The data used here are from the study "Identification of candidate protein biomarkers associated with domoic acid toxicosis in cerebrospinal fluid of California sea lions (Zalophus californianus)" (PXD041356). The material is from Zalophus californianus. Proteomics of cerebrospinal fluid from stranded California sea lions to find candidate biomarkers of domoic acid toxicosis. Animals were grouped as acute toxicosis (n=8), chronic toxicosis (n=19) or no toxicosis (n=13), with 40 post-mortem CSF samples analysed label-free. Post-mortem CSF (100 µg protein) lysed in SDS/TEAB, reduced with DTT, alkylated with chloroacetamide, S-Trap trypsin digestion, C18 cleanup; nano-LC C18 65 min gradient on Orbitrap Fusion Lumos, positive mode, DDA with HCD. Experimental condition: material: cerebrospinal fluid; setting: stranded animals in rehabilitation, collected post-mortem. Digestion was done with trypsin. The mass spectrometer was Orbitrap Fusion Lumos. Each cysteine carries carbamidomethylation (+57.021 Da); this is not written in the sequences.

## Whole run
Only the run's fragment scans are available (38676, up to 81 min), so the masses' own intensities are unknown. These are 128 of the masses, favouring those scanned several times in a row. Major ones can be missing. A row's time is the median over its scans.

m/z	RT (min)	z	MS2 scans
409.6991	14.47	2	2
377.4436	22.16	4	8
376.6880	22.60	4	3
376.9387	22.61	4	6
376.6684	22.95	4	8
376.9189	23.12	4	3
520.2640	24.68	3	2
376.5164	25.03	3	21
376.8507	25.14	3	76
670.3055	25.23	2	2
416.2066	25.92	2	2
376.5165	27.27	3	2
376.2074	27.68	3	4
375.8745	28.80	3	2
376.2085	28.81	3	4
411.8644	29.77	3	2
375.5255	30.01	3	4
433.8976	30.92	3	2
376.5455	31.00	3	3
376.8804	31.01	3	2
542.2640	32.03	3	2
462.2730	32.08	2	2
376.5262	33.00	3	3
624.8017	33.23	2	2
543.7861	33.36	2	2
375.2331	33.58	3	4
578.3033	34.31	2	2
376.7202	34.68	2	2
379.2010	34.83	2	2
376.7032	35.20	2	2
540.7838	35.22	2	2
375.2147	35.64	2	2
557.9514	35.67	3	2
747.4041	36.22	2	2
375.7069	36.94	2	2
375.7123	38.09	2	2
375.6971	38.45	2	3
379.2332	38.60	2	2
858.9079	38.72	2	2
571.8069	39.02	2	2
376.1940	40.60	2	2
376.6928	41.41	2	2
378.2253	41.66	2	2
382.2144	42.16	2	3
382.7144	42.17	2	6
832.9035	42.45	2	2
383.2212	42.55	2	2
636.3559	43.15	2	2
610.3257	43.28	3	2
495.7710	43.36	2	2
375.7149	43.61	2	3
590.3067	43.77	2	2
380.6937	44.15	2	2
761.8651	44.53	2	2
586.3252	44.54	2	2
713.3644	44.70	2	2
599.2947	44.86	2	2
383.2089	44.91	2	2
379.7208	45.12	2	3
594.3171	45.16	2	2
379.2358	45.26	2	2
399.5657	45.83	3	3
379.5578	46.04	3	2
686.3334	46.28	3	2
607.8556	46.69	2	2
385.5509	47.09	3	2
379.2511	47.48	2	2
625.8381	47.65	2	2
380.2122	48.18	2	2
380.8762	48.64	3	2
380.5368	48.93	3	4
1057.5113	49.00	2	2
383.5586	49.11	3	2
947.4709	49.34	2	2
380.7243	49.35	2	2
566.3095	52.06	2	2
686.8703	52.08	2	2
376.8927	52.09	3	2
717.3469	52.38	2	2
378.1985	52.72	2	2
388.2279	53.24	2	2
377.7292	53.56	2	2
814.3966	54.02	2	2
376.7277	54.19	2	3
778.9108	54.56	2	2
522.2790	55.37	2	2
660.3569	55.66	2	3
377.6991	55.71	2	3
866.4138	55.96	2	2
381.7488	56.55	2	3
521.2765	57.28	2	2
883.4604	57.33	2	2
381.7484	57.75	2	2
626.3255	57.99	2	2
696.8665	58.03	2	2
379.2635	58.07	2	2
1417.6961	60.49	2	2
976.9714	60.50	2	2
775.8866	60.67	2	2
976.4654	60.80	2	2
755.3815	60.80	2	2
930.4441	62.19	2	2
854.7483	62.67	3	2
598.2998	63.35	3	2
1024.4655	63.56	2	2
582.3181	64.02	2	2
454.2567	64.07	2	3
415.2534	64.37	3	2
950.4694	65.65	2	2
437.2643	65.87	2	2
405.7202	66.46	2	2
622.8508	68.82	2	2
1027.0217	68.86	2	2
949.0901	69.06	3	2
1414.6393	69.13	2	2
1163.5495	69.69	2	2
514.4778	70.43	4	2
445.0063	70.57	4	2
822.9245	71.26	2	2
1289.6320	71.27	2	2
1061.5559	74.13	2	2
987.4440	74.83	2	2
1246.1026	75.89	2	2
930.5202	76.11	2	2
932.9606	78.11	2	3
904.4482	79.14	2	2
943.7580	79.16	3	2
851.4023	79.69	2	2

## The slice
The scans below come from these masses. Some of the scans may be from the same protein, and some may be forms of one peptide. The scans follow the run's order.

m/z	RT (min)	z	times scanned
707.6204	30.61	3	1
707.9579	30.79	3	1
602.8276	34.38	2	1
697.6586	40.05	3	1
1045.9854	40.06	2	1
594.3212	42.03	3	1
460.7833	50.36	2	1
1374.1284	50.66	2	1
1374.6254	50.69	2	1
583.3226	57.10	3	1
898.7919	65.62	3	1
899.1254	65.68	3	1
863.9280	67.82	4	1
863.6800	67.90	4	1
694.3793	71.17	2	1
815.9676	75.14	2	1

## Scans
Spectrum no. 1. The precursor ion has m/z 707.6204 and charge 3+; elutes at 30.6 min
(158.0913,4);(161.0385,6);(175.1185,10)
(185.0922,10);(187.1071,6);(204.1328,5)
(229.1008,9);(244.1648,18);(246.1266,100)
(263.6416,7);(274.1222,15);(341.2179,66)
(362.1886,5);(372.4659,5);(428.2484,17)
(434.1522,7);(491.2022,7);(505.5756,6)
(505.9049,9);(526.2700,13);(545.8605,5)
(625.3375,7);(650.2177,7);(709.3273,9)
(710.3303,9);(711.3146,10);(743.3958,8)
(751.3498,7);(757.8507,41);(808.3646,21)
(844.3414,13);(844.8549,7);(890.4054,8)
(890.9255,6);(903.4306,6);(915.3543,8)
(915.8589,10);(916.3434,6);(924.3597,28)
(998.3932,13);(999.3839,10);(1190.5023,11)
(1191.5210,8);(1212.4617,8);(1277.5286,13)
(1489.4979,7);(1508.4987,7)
Peptide candidates:
- CICSEGHSGDDCSEVSPPK, probability 99%
Source protein: Tenascin (TNC, A0A6P9EX31)
What each peak is:
int SP 185.09
int VS 187.11
y2 244.16
a2 246.13
b2 274.12
y3 341.22
y4 428.25
b3 434.15
b5 650.22
y7 743.40
y16^2 844.34
y8 903.43
y17-18^2 915.35
y17-17^2 915.86
y17^2 924.36
y11 1190.50
y12 1277.53

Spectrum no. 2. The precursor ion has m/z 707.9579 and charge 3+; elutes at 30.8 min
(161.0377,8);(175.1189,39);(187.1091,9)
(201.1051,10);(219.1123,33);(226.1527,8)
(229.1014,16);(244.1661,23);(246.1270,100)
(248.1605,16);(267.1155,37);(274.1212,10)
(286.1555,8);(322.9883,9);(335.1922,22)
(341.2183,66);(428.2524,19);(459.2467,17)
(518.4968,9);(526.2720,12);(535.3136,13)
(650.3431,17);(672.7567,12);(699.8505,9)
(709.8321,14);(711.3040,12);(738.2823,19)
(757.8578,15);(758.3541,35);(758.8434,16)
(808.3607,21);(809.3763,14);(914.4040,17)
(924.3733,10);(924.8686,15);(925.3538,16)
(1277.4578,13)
Peptide candidates:
- CICSEGHSGDDCSEVSPPK at M+1, probability 60%
Source protein: Tenascin (TNC, A0A6P9EX31), if the peptide is right
What each peak is:
y2 244.17
a2 246.13
b2 274.12
y3 341.22
y4 428.25
y17^2 924.37
y17^2 iso1 924.87

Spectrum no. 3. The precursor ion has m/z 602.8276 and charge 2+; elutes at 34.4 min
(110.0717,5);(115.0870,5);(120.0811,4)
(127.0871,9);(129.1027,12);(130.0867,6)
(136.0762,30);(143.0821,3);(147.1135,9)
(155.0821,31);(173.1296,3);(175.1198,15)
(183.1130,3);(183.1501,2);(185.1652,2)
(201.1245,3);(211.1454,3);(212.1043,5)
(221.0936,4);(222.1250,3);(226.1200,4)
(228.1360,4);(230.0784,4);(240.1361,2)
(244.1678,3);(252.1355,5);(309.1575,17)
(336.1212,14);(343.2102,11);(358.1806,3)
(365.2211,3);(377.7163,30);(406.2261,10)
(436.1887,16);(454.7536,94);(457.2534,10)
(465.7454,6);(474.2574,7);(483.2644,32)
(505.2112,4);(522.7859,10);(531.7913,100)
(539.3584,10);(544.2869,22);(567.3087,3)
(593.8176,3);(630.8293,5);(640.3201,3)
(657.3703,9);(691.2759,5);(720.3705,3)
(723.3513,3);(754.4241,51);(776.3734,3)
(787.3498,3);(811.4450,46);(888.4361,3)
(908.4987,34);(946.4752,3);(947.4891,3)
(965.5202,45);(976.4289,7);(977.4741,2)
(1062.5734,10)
Peptide candidates:
- AAPGPGPLSNPAR, probability 99%
Source protein: Transmembrane protein 163 (TMEM163, A0A6J2CMW7)
What each peak is:
a2 115.09
int PG-28 127.09
b2 143.08
int PG 155.08
int LS-28 173.13
y1 175.12
int LS-18 183.11
int PL-28 183.15
int LS 201.12
int PL 211.15
int NP 212.10
b3-18 222.13
int APG 226.12
b3 240.14
int PGP 252.14
int PGPG 309.16
y3 343.21
int PGPL 365.22
y7^2 377.72
y8^2 406.23
y9^2 454.75
y4 457.25
y10-18^2 474.26
y10^2 483.26
y11-18^2 522.79
y11^2 531.79
y5 544.29
y12^2 567.31
parent-18^2 593.82
y6 657.37
y7 754.42
y8 811.45
y9 908.50
y10 965.52
y11 1062.57

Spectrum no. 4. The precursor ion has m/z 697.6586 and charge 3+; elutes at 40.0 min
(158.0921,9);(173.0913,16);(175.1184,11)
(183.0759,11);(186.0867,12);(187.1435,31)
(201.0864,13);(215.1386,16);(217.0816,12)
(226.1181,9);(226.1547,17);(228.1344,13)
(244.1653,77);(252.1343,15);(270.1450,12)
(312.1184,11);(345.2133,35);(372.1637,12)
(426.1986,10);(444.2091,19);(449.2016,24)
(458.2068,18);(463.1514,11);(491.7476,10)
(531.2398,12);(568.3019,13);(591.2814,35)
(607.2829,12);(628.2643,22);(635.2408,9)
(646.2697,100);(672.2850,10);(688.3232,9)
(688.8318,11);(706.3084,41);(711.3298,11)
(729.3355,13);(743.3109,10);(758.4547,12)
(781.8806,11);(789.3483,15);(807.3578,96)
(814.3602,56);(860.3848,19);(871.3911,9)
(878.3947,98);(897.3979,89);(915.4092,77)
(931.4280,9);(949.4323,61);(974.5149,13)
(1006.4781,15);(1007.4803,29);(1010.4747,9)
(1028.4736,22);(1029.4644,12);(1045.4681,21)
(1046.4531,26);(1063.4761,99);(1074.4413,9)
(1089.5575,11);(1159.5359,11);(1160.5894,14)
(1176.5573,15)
Peptide candidates:
- ADKESDPATINAATDMDTPK, probability 99%
Source protein: Tenascin (TNC, A0A6P9EX31)
What each peak is:
int NA-28 158.09
int AT 173.09
int NA 186.09
int TI-28 187.14
int TI 215.14
int ES 217.08
y2-18 226.15
int IN 228.13
y2 244.17
int PAT-18 252.13
int PAT 270.15
y3 345.21
b7^2 372.16
b4-18 426.20
b4 444.21
b9-18^2 449.20
b9^2 458.21
int TDMD 463.15
b5 531.24
y5 591.28
b12^2 607.28
b6-18 628.26
b6 646.27
y6 706.31
y7-18 789.35
y7 807.36
b8 814.36
y8-18 860.38
y8 878.39
b9-18 897.40
b9 915.41
y9-18 931.43
y9 949.43
y19^2 1010.47
y10-18 1045.47
y10-17 1046.45
y10 1063.48
y11-17 1159.54
y11 1176.56

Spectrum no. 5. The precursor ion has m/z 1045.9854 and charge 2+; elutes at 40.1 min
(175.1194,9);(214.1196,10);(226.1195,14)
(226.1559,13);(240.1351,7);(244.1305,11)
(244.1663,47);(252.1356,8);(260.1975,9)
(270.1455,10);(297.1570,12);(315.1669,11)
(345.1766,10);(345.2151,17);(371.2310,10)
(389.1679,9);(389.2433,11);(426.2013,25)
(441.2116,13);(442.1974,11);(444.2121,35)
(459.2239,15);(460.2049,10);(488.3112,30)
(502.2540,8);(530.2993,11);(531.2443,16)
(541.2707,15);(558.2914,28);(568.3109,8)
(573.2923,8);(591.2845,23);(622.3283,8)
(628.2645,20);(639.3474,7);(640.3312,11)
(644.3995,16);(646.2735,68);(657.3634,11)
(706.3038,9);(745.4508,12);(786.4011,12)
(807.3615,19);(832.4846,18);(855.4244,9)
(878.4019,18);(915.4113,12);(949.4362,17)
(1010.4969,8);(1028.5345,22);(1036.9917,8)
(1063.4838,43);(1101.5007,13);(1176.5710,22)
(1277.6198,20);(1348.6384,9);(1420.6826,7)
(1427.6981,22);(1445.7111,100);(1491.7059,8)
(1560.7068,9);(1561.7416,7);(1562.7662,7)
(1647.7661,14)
The same neutral mass as scan 4, in a different charge state and at about the same time. Shared peaks include scan 4's y3, y5, y6, y7, y8, y9, y10 and y11.
Peptide candidates:
- ADKESDPATINAATDMDTPK, probability 99%
Source protein: Tenascin (TNC, A0A6P9EX31)
What each peak is:
y2-18 226.16
int DK 244.13
y2 244.17
int PAT-18 252.14
int PAT 270.15
b3-18 297.16
b3 315.17
int KES 345.18
y3 345.22
b4-18 426.20
b4 444.21
int DKES 460.20
b5 531.24
int PATINA 568.31
y5 591.28
b6-18 628.26
b6 646.27
y6 706.30
y7 807.36
y8 878.40
b9 915.41
y9 949.44
b10-18 1010.50
parent-18^2 1036.99
y10 1063.48
y11 1176.57
y12 1277.62
y13 1348.64
y14-18 1427.70
y14 1445.71
y15 1560.71
y16 1647.77

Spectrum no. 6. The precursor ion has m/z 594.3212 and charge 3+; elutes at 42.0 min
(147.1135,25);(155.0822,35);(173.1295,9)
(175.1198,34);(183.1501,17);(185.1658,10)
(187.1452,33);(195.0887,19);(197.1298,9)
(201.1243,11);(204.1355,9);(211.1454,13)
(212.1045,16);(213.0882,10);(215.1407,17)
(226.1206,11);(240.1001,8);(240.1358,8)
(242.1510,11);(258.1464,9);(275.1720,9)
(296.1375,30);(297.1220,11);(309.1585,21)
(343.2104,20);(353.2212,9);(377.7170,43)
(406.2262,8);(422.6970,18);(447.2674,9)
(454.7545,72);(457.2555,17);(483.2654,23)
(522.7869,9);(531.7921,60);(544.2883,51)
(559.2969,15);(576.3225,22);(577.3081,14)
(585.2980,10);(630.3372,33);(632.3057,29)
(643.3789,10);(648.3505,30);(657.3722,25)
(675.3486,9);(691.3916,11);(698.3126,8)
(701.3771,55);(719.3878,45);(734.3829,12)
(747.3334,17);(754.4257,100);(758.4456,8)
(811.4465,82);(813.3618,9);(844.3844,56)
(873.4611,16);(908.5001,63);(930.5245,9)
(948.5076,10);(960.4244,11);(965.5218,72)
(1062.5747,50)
Relative to scan 3, this peptide measures about 576.30 Da heavier. Recurring here: that scan's y8, y8^2, y9, y9^2, y10, y10^2, y11 and y11^2. Shifted by that mass: scan 3's b2 to 719.39 (b8 here).
Peptide candidates:
- GHTPLAAAPGPGPLSNPAR, probability 99%
Source protein: Transmembrane protein 163 (TMEM163, A0A6J2CMW7)
What each peak is:
int PG 155.08
int LS-28 173.13
y1 175.12
int PL-28 183.15
b2 195.09
int LS 201.12
int PL 211.15
int NP 212.10
int APG 226.12
int AAP 240.14
b3 296.14
int PGPG 309.16
y3 343.21
int PLAA 353.22
y7^2 377.72
y8^2 406.23
y9^2 454.75
y4 457.26
y10^2 483.27
y11-18^2 522.79
y11^2 531.79
y5 544.29
b6-18 559.30
b6 577.31
b7-18 630.34
b7 648.35
y6 657.37
a8 691.39
b8-18 701.38
b8 719.39
y7 754.43
y8 811.45
b10 873.46
y9 908.50
y10 965.52
y11 1062.57

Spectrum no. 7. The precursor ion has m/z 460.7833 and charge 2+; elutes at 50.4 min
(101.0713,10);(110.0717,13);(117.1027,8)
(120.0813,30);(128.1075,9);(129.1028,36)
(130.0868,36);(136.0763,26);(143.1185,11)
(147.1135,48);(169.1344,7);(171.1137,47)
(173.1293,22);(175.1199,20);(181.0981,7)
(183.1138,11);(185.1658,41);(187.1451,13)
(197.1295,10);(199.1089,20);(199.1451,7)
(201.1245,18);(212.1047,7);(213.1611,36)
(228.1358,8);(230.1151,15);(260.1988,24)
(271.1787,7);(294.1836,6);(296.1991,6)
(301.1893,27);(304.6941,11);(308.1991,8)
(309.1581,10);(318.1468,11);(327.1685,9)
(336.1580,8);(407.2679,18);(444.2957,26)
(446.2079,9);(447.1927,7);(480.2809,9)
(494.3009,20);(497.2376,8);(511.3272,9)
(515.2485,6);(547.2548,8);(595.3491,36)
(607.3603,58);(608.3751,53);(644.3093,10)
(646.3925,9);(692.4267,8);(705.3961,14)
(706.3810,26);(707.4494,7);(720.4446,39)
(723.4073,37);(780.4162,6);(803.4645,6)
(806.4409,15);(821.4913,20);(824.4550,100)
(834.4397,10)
Peptide candidates:
- VTIYGVIR, probability 99%
Source protein: Tenascin (TNC, A0A6P9EX31)
What each peak is:
imm Y 136.08
a2 173.13
y1 175.12
b2-18 183.11
b2 201.12
y2-17 271.18
b3-18 296.20
y4 444.30
y5 607.36
y6 720.44
y7 821.49

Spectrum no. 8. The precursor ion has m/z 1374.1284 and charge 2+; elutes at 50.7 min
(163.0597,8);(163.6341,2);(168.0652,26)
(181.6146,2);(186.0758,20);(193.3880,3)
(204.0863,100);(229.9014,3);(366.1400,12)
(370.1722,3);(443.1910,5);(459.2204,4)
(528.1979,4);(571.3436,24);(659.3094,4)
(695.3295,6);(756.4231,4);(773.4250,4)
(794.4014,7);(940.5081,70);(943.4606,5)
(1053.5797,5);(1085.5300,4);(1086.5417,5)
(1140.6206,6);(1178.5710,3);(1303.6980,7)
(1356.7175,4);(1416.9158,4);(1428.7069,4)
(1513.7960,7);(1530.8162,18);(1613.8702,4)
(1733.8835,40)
Peptide candidates:
- LN[+1216.4229]YSLPSGQPVEVK, probability 90%
Source protein: Tenascin (TNC, A0A6P9EX31)
What each peak is:
ox HexNAc-2H2O 168.07
ox HexNAc-H2O 186.08
ox HexNAc 204.09
ox HexHexNAc 366.14
int PSGQ 370.17
y5 571.34
y7 756.42
y9 940.51
y11 1140.62
y12 1303.70
Y0 1530.82
Y1 1733.88

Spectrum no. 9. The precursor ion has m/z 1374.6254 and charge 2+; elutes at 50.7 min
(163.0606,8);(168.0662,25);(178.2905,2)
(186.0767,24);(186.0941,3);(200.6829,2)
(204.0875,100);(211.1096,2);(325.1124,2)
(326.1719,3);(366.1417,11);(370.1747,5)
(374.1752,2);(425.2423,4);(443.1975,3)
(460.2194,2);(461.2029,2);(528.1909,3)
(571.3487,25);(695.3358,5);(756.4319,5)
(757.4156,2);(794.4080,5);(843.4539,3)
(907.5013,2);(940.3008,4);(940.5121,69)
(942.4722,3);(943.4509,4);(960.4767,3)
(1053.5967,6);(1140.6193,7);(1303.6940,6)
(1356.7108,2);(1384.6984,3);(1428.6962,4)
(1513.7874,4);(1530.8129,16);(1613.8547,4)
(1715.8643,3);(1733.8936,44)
Peptide candidates:
- LN[+1216.4229]YSLPSGQPVEVK at M+1, probability 90%
Source protein: Tenascin (TNC, A0A6P9EX31)
What each peak is:
ox HexNAc-2H2O 168.07
ox HexNAc-H2O 186.08
ox HexNAc 204.09
b2-17 211.11
int PVE 326.17
ox HexHexNAc 366.14
int PSGQ 370.17
b3-17 374.18
int PVEV 425.24
b4-18 460.22
b4-17 461.20
ox Hex2HexNAc 528.19
y5 571.35
y7 756.43
y8 843.45
y9 940.51
b9-18 942.47
b9-17 943.45
b9 960.48
y10 1053.60
y11 1140.62
y12 1303.69
a13 1356.71
b13 1384.70
Y0 1530.81
Y1 1733.89

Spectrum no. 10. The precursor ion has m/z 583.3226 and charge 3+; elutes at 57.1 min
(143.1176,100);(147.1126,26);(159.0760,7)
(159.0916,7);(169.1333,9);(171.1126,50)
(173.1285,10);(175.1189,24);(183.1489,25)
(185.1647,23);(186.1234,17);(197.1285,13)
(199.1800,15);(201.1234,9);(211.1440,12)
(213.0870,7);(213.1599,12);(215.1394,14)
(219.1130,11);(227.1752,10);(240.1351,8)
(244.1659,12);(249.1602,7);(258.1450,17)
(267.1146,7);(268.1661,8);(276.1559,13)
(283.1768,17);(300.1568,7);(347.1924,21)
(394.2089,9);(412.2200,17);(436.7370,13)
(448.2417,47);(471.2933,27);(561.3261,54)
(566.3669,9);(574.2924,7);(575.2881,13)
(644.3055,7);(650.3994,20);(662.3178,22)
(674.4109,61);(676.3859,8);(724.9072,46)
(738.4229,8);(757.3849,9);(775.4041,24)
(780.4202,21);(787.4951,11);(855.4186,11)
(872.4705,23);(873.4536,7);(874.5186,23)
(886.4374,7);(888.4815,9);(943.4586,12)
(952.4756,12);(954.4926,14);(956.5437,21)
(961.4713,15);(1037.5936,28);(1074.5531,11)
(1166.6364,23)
Peptide candidates:
- GLEPGKEYSILLTAEK, probability 99%
Source protein: Tenascin (TNC, A0A6P9EX31)
What each peak is:
a2 143.12
y1 147.11
b2 171.11
int SI-28 173.13
int GK 186.12
int LT-18 197.13
int IL-28 199.18
int SI 201.12
int LT 215.14
int IL 227.18
y2-18 258.15
y2 276.16
int PGK 283.18
b3 300.16
y3 347.19
int EPGK 412.22
y4 448.24
y5 561.33
int PGKEY 575.29
int PGKEYS 662.32
y6 674.41
y12^2 676.39
y13^2 724.91
y14-18^2 780.42
y7 787.50
y8 874.52
b9-18 943.46
b9 961.47
y9 1037.59
b10 1074.55
y10 1166.64

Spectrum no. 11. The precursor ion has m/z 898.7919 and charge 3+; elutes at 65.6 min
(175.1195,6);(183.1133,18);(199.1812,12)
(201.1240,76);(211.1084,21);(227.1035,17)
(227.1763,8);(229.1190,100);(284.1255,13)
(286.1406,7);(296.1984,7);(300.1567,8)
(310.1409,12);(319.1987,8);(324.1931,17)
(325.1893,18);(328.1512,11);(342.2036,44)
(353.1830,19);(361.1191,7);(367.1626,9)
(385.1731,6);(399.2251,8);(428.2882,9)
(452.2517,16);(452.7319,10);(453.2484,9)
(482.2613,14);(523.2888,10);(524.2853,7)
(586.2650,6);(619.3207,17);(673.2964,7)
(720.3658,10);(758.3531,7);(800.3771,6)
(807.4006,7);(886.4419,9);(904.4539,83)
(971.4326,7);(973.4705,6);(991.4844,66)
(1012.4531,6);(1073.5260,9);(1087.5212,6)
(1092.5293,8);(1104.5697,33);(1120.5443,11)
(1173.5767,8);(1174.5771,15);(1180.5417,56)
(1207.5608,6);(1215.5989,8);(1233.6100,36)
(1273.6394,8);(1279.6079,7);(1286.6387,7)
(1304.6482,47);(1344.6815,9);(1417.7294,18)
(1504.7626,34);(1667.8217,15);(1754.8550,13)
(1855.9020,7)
Peptide candidates:
- EVILGPETTSYSLAELSPSTHYTAK, probability 99%
Source protein: Tenascin (TNC, A0A6P9EX31)
What each peak is:
int IL-28 199.18
a2 201.12
b2-18 211.11
int PE 227.10
int IL 227.18
b2 229.12
int GPE 284.13
int PST 286.14
int PET-18 310.14
y3 319.20
b3-18 324.19
int PET 328.15
b3 342.20
int GPET 385.17
y8^2 452.73
y4 482.26
int PSTHY 586.27
y5 619.32
y6 720.37
y7 807.40
y8-18 886.44
y8 904.45
y9-18 973.47
y9 991.48
y10 1104.57
y21^2 1120.54
y11-18 1215.60
y11 1233.61
y12-18 1286.64
y12 1304.65
y13 1417.73
y14 1504.76
y15 1667.82
y16 1754.86
y17 1855.90
Probable co-eluting peptide: CEASAVPAPDFEWYR, charge 2, m/z 899.40; its peaks: y1 175.12, b3 361.12, y5 800.38, y7 1012.45, y9 1180.54, y10 1279.61

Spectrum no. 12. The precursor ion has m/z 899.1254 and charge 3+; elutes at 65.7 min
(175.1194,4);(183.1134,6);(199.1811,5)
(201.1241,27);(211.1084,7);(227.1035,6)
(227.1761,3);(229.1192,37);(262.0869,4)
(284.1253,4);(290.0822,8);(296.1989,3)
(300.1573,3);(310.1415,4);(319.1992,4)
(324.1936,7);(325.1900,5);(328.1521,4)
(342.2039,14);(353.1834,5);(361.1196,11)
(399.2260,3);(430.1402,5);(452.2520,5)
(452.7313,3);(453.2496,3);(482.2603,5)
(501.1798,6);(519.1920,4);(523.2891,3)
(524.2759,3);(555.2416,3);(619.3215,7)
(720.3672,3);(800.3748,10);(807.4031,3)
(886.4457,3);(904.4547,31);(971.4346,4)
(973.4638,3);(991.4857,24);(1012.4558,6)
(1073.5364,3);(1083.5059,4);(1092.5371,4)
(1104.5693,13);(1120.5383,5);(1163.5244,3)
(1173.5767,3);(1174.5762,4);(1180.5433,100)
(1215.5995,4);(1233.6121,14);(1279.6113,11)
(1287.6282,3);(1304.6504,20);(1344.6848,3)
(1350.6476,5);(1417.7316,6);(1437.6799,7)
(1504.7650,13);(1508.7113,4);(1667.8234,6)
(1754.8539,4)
Peptide candidates:
- EVILGPETTSYSLAELSPSTHYTAK at M+1, probability 99%
Source protein: Tenascin (TNC, A0A6P9EX31)
What each peak is:
int IL-28 199.18
a2 201.12
b2-18 211.11
int PE 227.10
int IL 227.18
b2 229.12
int GPE 284.13
int PET-18 310.14
y3 319.20
b3-18 324.19
int PET 328.15
b3 342.20
y8^2 452.73
y4 482.26
y5 619.32
y6 720.37
y7 807.40
y8-18 886.45
y8 904.45
y9-18 973.46
y9 991.49
y20-17^2 1083.51
y10 1104.57
y21^2 1120.54
y11-18 1215.60
y11 1233.61
y12-17 1287.63
y12 1304.65
y13 1417.73
y14 1504.77
y15 1667.82
y16 1754.85

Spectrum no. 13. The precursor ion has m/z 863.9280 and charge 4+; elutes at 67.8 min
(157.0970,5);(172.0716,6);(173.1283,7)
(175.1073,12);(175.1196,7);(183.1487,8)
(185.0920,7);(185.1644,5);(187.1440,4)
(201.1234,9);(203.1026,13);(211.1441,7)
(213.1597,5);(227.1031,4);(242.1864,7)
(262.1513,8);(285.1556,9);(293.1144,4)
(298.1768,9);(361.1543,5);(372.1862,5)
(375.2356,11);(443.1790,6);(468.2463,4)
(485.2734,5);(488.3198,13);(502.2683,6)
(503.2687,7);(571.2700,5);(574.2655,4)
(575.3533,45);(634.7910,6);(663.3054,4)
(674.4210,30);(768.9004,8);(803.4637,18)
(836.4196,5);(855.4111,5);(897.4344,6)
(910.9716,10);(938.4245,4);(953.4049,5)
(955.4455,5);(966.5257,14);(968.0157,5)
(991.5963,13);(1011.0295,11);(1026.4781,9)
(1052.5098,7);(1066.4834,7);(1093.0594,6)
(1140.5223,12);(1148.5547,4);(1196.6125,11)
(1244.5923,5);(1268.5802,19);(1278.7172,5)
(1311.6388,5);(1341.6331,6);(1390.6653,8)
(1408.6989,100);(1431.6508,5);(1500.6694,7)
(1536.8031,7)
Peptide candidates:
- TTIDLTHDENQYSIGNLKPDTEYEVSLISR at M+1, probability 65%
- TTIDLTHDENQYSIGN[+0.9840]LKPDTEYEVSLISR, probability 15%
Deamidation and a 13C precursor both add about 1 Da.
Source protein: Tenascin (TNC, A0A6P9EX31)
What each peak is for the leading candidate:
int GN 172.07
int SI-28 173.13
a2 175.11
y1 175.12
b2-18 185.09
int SI 201.12
b2 203.10
int LK 242.19
y2 262.15
int IGN 285.16
int EY 293.11
b3-18 298.18
int SIGN 372.19
y3 375.24
int PDTE 443.18
y4 488.32
y5 575.35
b11^2 634.79
y6 674.42
y13^2 768.90
y7 803.46
b8 897.43
y16^2 910.97
y8 966.53
y18^2 1011.03
b9 1026.48
b10 1140.52
y10 1196.61
b11 1268.58
y11 1311.64
y12 1408.70
b12 1431.65
b13-18 1500.67
y13 1536.80

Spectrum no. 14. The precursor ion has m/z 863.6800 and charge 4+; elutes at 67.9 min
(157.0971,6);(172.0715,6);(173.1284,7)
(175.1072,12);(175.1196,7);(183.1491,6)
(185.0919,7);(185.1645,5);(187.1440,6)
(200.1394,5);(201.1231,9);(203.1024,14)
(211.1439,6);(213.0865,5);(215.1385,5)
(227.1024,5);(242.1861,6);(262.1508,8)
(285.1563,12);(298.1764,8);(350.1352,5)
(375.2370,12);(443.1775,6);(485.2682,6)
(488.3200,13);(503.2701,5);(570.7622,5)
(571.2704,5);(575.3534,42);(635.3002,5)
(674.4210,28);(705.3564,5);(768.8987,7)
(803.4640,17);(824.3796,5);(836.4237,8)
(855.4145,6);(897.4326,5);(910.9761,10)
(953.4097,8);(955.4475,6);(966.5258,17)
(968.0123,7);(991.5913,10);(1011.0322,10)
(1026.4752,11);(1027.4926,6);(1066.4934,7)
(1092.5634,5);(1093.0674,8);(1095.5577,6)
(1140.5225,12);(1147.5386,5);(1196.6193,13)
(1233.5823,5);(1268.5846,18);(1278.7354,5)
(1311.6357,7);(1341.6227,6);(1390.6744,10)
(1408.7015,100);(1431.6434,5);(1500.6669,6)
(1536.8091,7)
Peptide candidates:
- TTIDLTHDENQYSIGNLKPDTEYEVSLISR, probability 99%
Source protein: Tenascin (TNC, A0A6P9EX31)
What each peak is:
int GN 172.07
int SI-28 173.13
a2 175.11
y1 175.12
b2-18 185.09
int TI-28 187.14
int SI 201.12
b2 203.10
int PD 213.09
int TI 215.14
int LK 242.19
y2 262.15
int IGN 285.16
b3-18 298.18
y3 375.24
int PDTE 443.18
y4 488.32
b10^2 570.76
y5 575.35
y6 674.42
y13^2 768.90
y7 803.46
b8 897.43
y16^2 910.98
y8 966.53
y18^2 1011.03
b9 1026.48
y19^2 1092.56
y19^2 iso1 1093.07
y9 1095.56
b10 1140.52
y10 1196.62
b11 1268.58
y11 1311.64
y12-18 1390.67
y12 1408.70
b12 1431.64
b13-18 1500.67
y13 1536.81

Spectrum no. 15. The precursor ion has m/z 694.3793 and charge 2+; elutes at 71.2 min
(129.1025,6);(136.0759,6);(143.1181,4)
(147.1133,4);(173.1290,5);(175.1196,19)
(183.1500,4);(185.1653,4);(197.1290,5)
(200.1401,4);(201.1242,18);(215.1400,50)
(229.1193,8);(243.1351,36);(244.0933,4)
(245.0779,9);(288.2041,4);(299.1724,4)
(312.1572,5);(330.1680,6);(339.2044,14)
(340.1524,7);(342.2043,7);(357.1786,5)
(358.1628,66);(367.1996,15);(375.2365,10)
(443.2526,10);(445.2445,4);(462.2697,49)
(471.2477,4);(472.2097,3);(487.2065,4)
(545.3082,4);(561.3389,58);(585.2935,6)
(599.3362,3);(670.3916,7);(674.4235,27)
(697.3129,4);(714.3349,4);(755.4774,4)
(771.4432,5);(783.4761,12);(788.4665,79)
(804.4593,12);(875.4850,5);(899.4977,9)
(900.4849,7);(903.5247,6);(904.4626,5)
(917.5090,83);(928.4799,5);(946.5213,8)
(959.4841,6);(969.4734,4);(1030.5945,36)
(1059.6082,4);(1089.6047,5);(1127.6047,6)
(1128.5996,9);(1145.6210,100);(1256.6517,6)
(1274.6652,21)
Peptide candidates:
- LEDLENLVSSLR, probability 99%
Source protein: Tenascin (TNC, A0A6P9EX31)
What each peak is:
int SL-28 173.13
y1 175.12
int SL 201.12
a2 215.14
int DL 229.12
b2 243.14
int EN 244.09
int ED 245.08
y2 288.20
a3 330.17
b3-18 340.15
int LEN 357.18
b3 358.16
y3 375.24
a4 443.25
y4-17 445.24
y4 462.27
b4 471.25
int DLEN 472.21
int EDLE 487.21
y5 561.34
y6 674.42
b6-17 697.31
b6 714.33
y7-17 771.44
y7 788.47
y8-18 899.50
y8-17 900.48
y8 917.51
y9 1030.59
y10-18 1127.60
y10-17 1128.60
y10 1145.62
y11-18 1256.65
y11 1274.67

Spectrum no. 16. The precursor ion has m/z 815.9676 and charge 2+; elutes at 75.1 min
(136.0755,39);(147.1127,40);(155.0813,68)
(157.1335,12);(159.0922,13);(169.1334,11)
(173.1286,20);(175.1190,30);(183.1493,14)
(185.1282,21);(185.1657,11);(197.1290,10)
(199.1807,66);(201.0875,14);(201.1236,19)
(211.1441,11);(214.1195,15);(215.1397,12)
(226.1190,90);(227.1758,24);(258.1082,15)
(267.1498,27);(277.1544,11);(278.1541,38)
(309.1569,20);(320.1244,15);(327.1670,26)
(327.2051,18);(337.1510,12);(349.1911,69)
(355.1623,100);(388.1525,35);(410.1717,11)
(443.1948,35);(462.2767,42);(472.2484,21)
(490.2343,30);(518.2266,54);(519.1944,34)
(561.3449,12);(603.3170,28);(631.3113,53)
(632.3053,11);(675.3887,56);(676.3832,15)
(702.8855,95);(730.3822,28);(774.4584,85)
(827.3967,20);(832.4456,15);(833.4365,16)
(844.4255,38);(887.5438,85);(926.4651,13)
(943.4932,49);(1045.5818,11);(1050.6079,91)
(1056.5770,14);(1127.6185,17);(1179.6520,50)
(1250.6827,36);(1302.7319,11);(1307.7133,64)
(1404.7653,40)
Peptide candidates:
- LLPGAEYLVNVIAMK, probability 99%
Source protein: Tenascin (TNC, A0A6P9EX31)
What each peak is:
imm Y 136.08
y1 147.11
int PG 155.08
int IA-28 157.13
int LP-28 183.15
int IA 185.13
a2 199.18
int AE 201.09
int LP 211.14
int VN 214.12
int PGA 226.12
b2 227.18
int GAE 258.11
int YL 277.15
y2 278.15
int LVN 327.21
y3 349.19
int PGAE 355.16
y4 462.28
int PGAEY 518.23
y5 561.34
int PGAEYL 631.31
y6 675.39
y13^2 702.89
y7 774.46
y8 887.54
y9 1050.61
y10 1179.65
y11 1250.68
y12 1307.71
y13 1404.77

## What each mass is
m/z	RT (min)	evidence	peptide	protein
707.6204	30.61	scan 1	CICSEGHSGDDCSEVSPPK	TNC
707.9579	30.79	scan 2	CICSEGHSGDDCSEVSPPK at M+1 (uncertain)	TNC, if the peptide is right
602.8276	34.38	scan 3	AAPGPGPLSNPAR	TMEM163
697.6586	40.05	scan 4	ADKESDPATINAATDMDTPK	TNC
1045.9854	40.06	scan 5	ADKESDPATINAATDMDTPK	TNC
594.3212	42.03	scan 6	GHTPLAAAPGPGPLSNPAR	TMEM163
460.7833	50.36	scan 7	VTIYGVIR	TNC
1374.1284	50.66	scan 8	LN[+1216.4229]YSLPSGQPVEVK	TNC
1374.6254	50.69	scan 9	LN[+1216.4229]YSLPSGQPVEVK at M+1	TNC
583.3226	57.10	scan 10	GLEPGKEYSILLTAEK	TNC
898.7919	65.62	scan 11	EVILGPETTSYSLAELSPSTHYTAK	TNC
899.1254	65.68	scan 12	EVILGPETTSYSLAELSPSTHYTAK at M+1	TNC
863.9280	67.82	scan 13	TTIDLTHDENQYSIGNLKPDTEYEVSLISR at M+1 (uncertain)	TNC
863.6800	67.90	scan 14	TTIDLTHDENQYSIGNLKPDTEYEVSLISR	TNC
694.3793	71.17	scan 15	LEDLENLVSSLR	TNC
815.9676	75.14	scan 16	LLPGAEYLVNVIAMK	TNC

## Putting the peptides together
- Scans 1, 4, 5, 7, 8, 9, 10, 11, 12, 13, 14, 15 and 16: 9 peptides of Tenascin (TNC, A0A6P9EX31). These scans cover residues 126-137, 609-627, 847-876, 970-989, 1017-1030, 1042-1057, 1142-1149, 1861-1875 and 2022-2046 of its 2293 residues. Scan 2 may belong here too.
- Scans 3 and 6: 2 peptides of Transmembrane protein 163 (TMEM163, A0A6J2CMW7). These scans cover residues 23-41 of its 289 residues.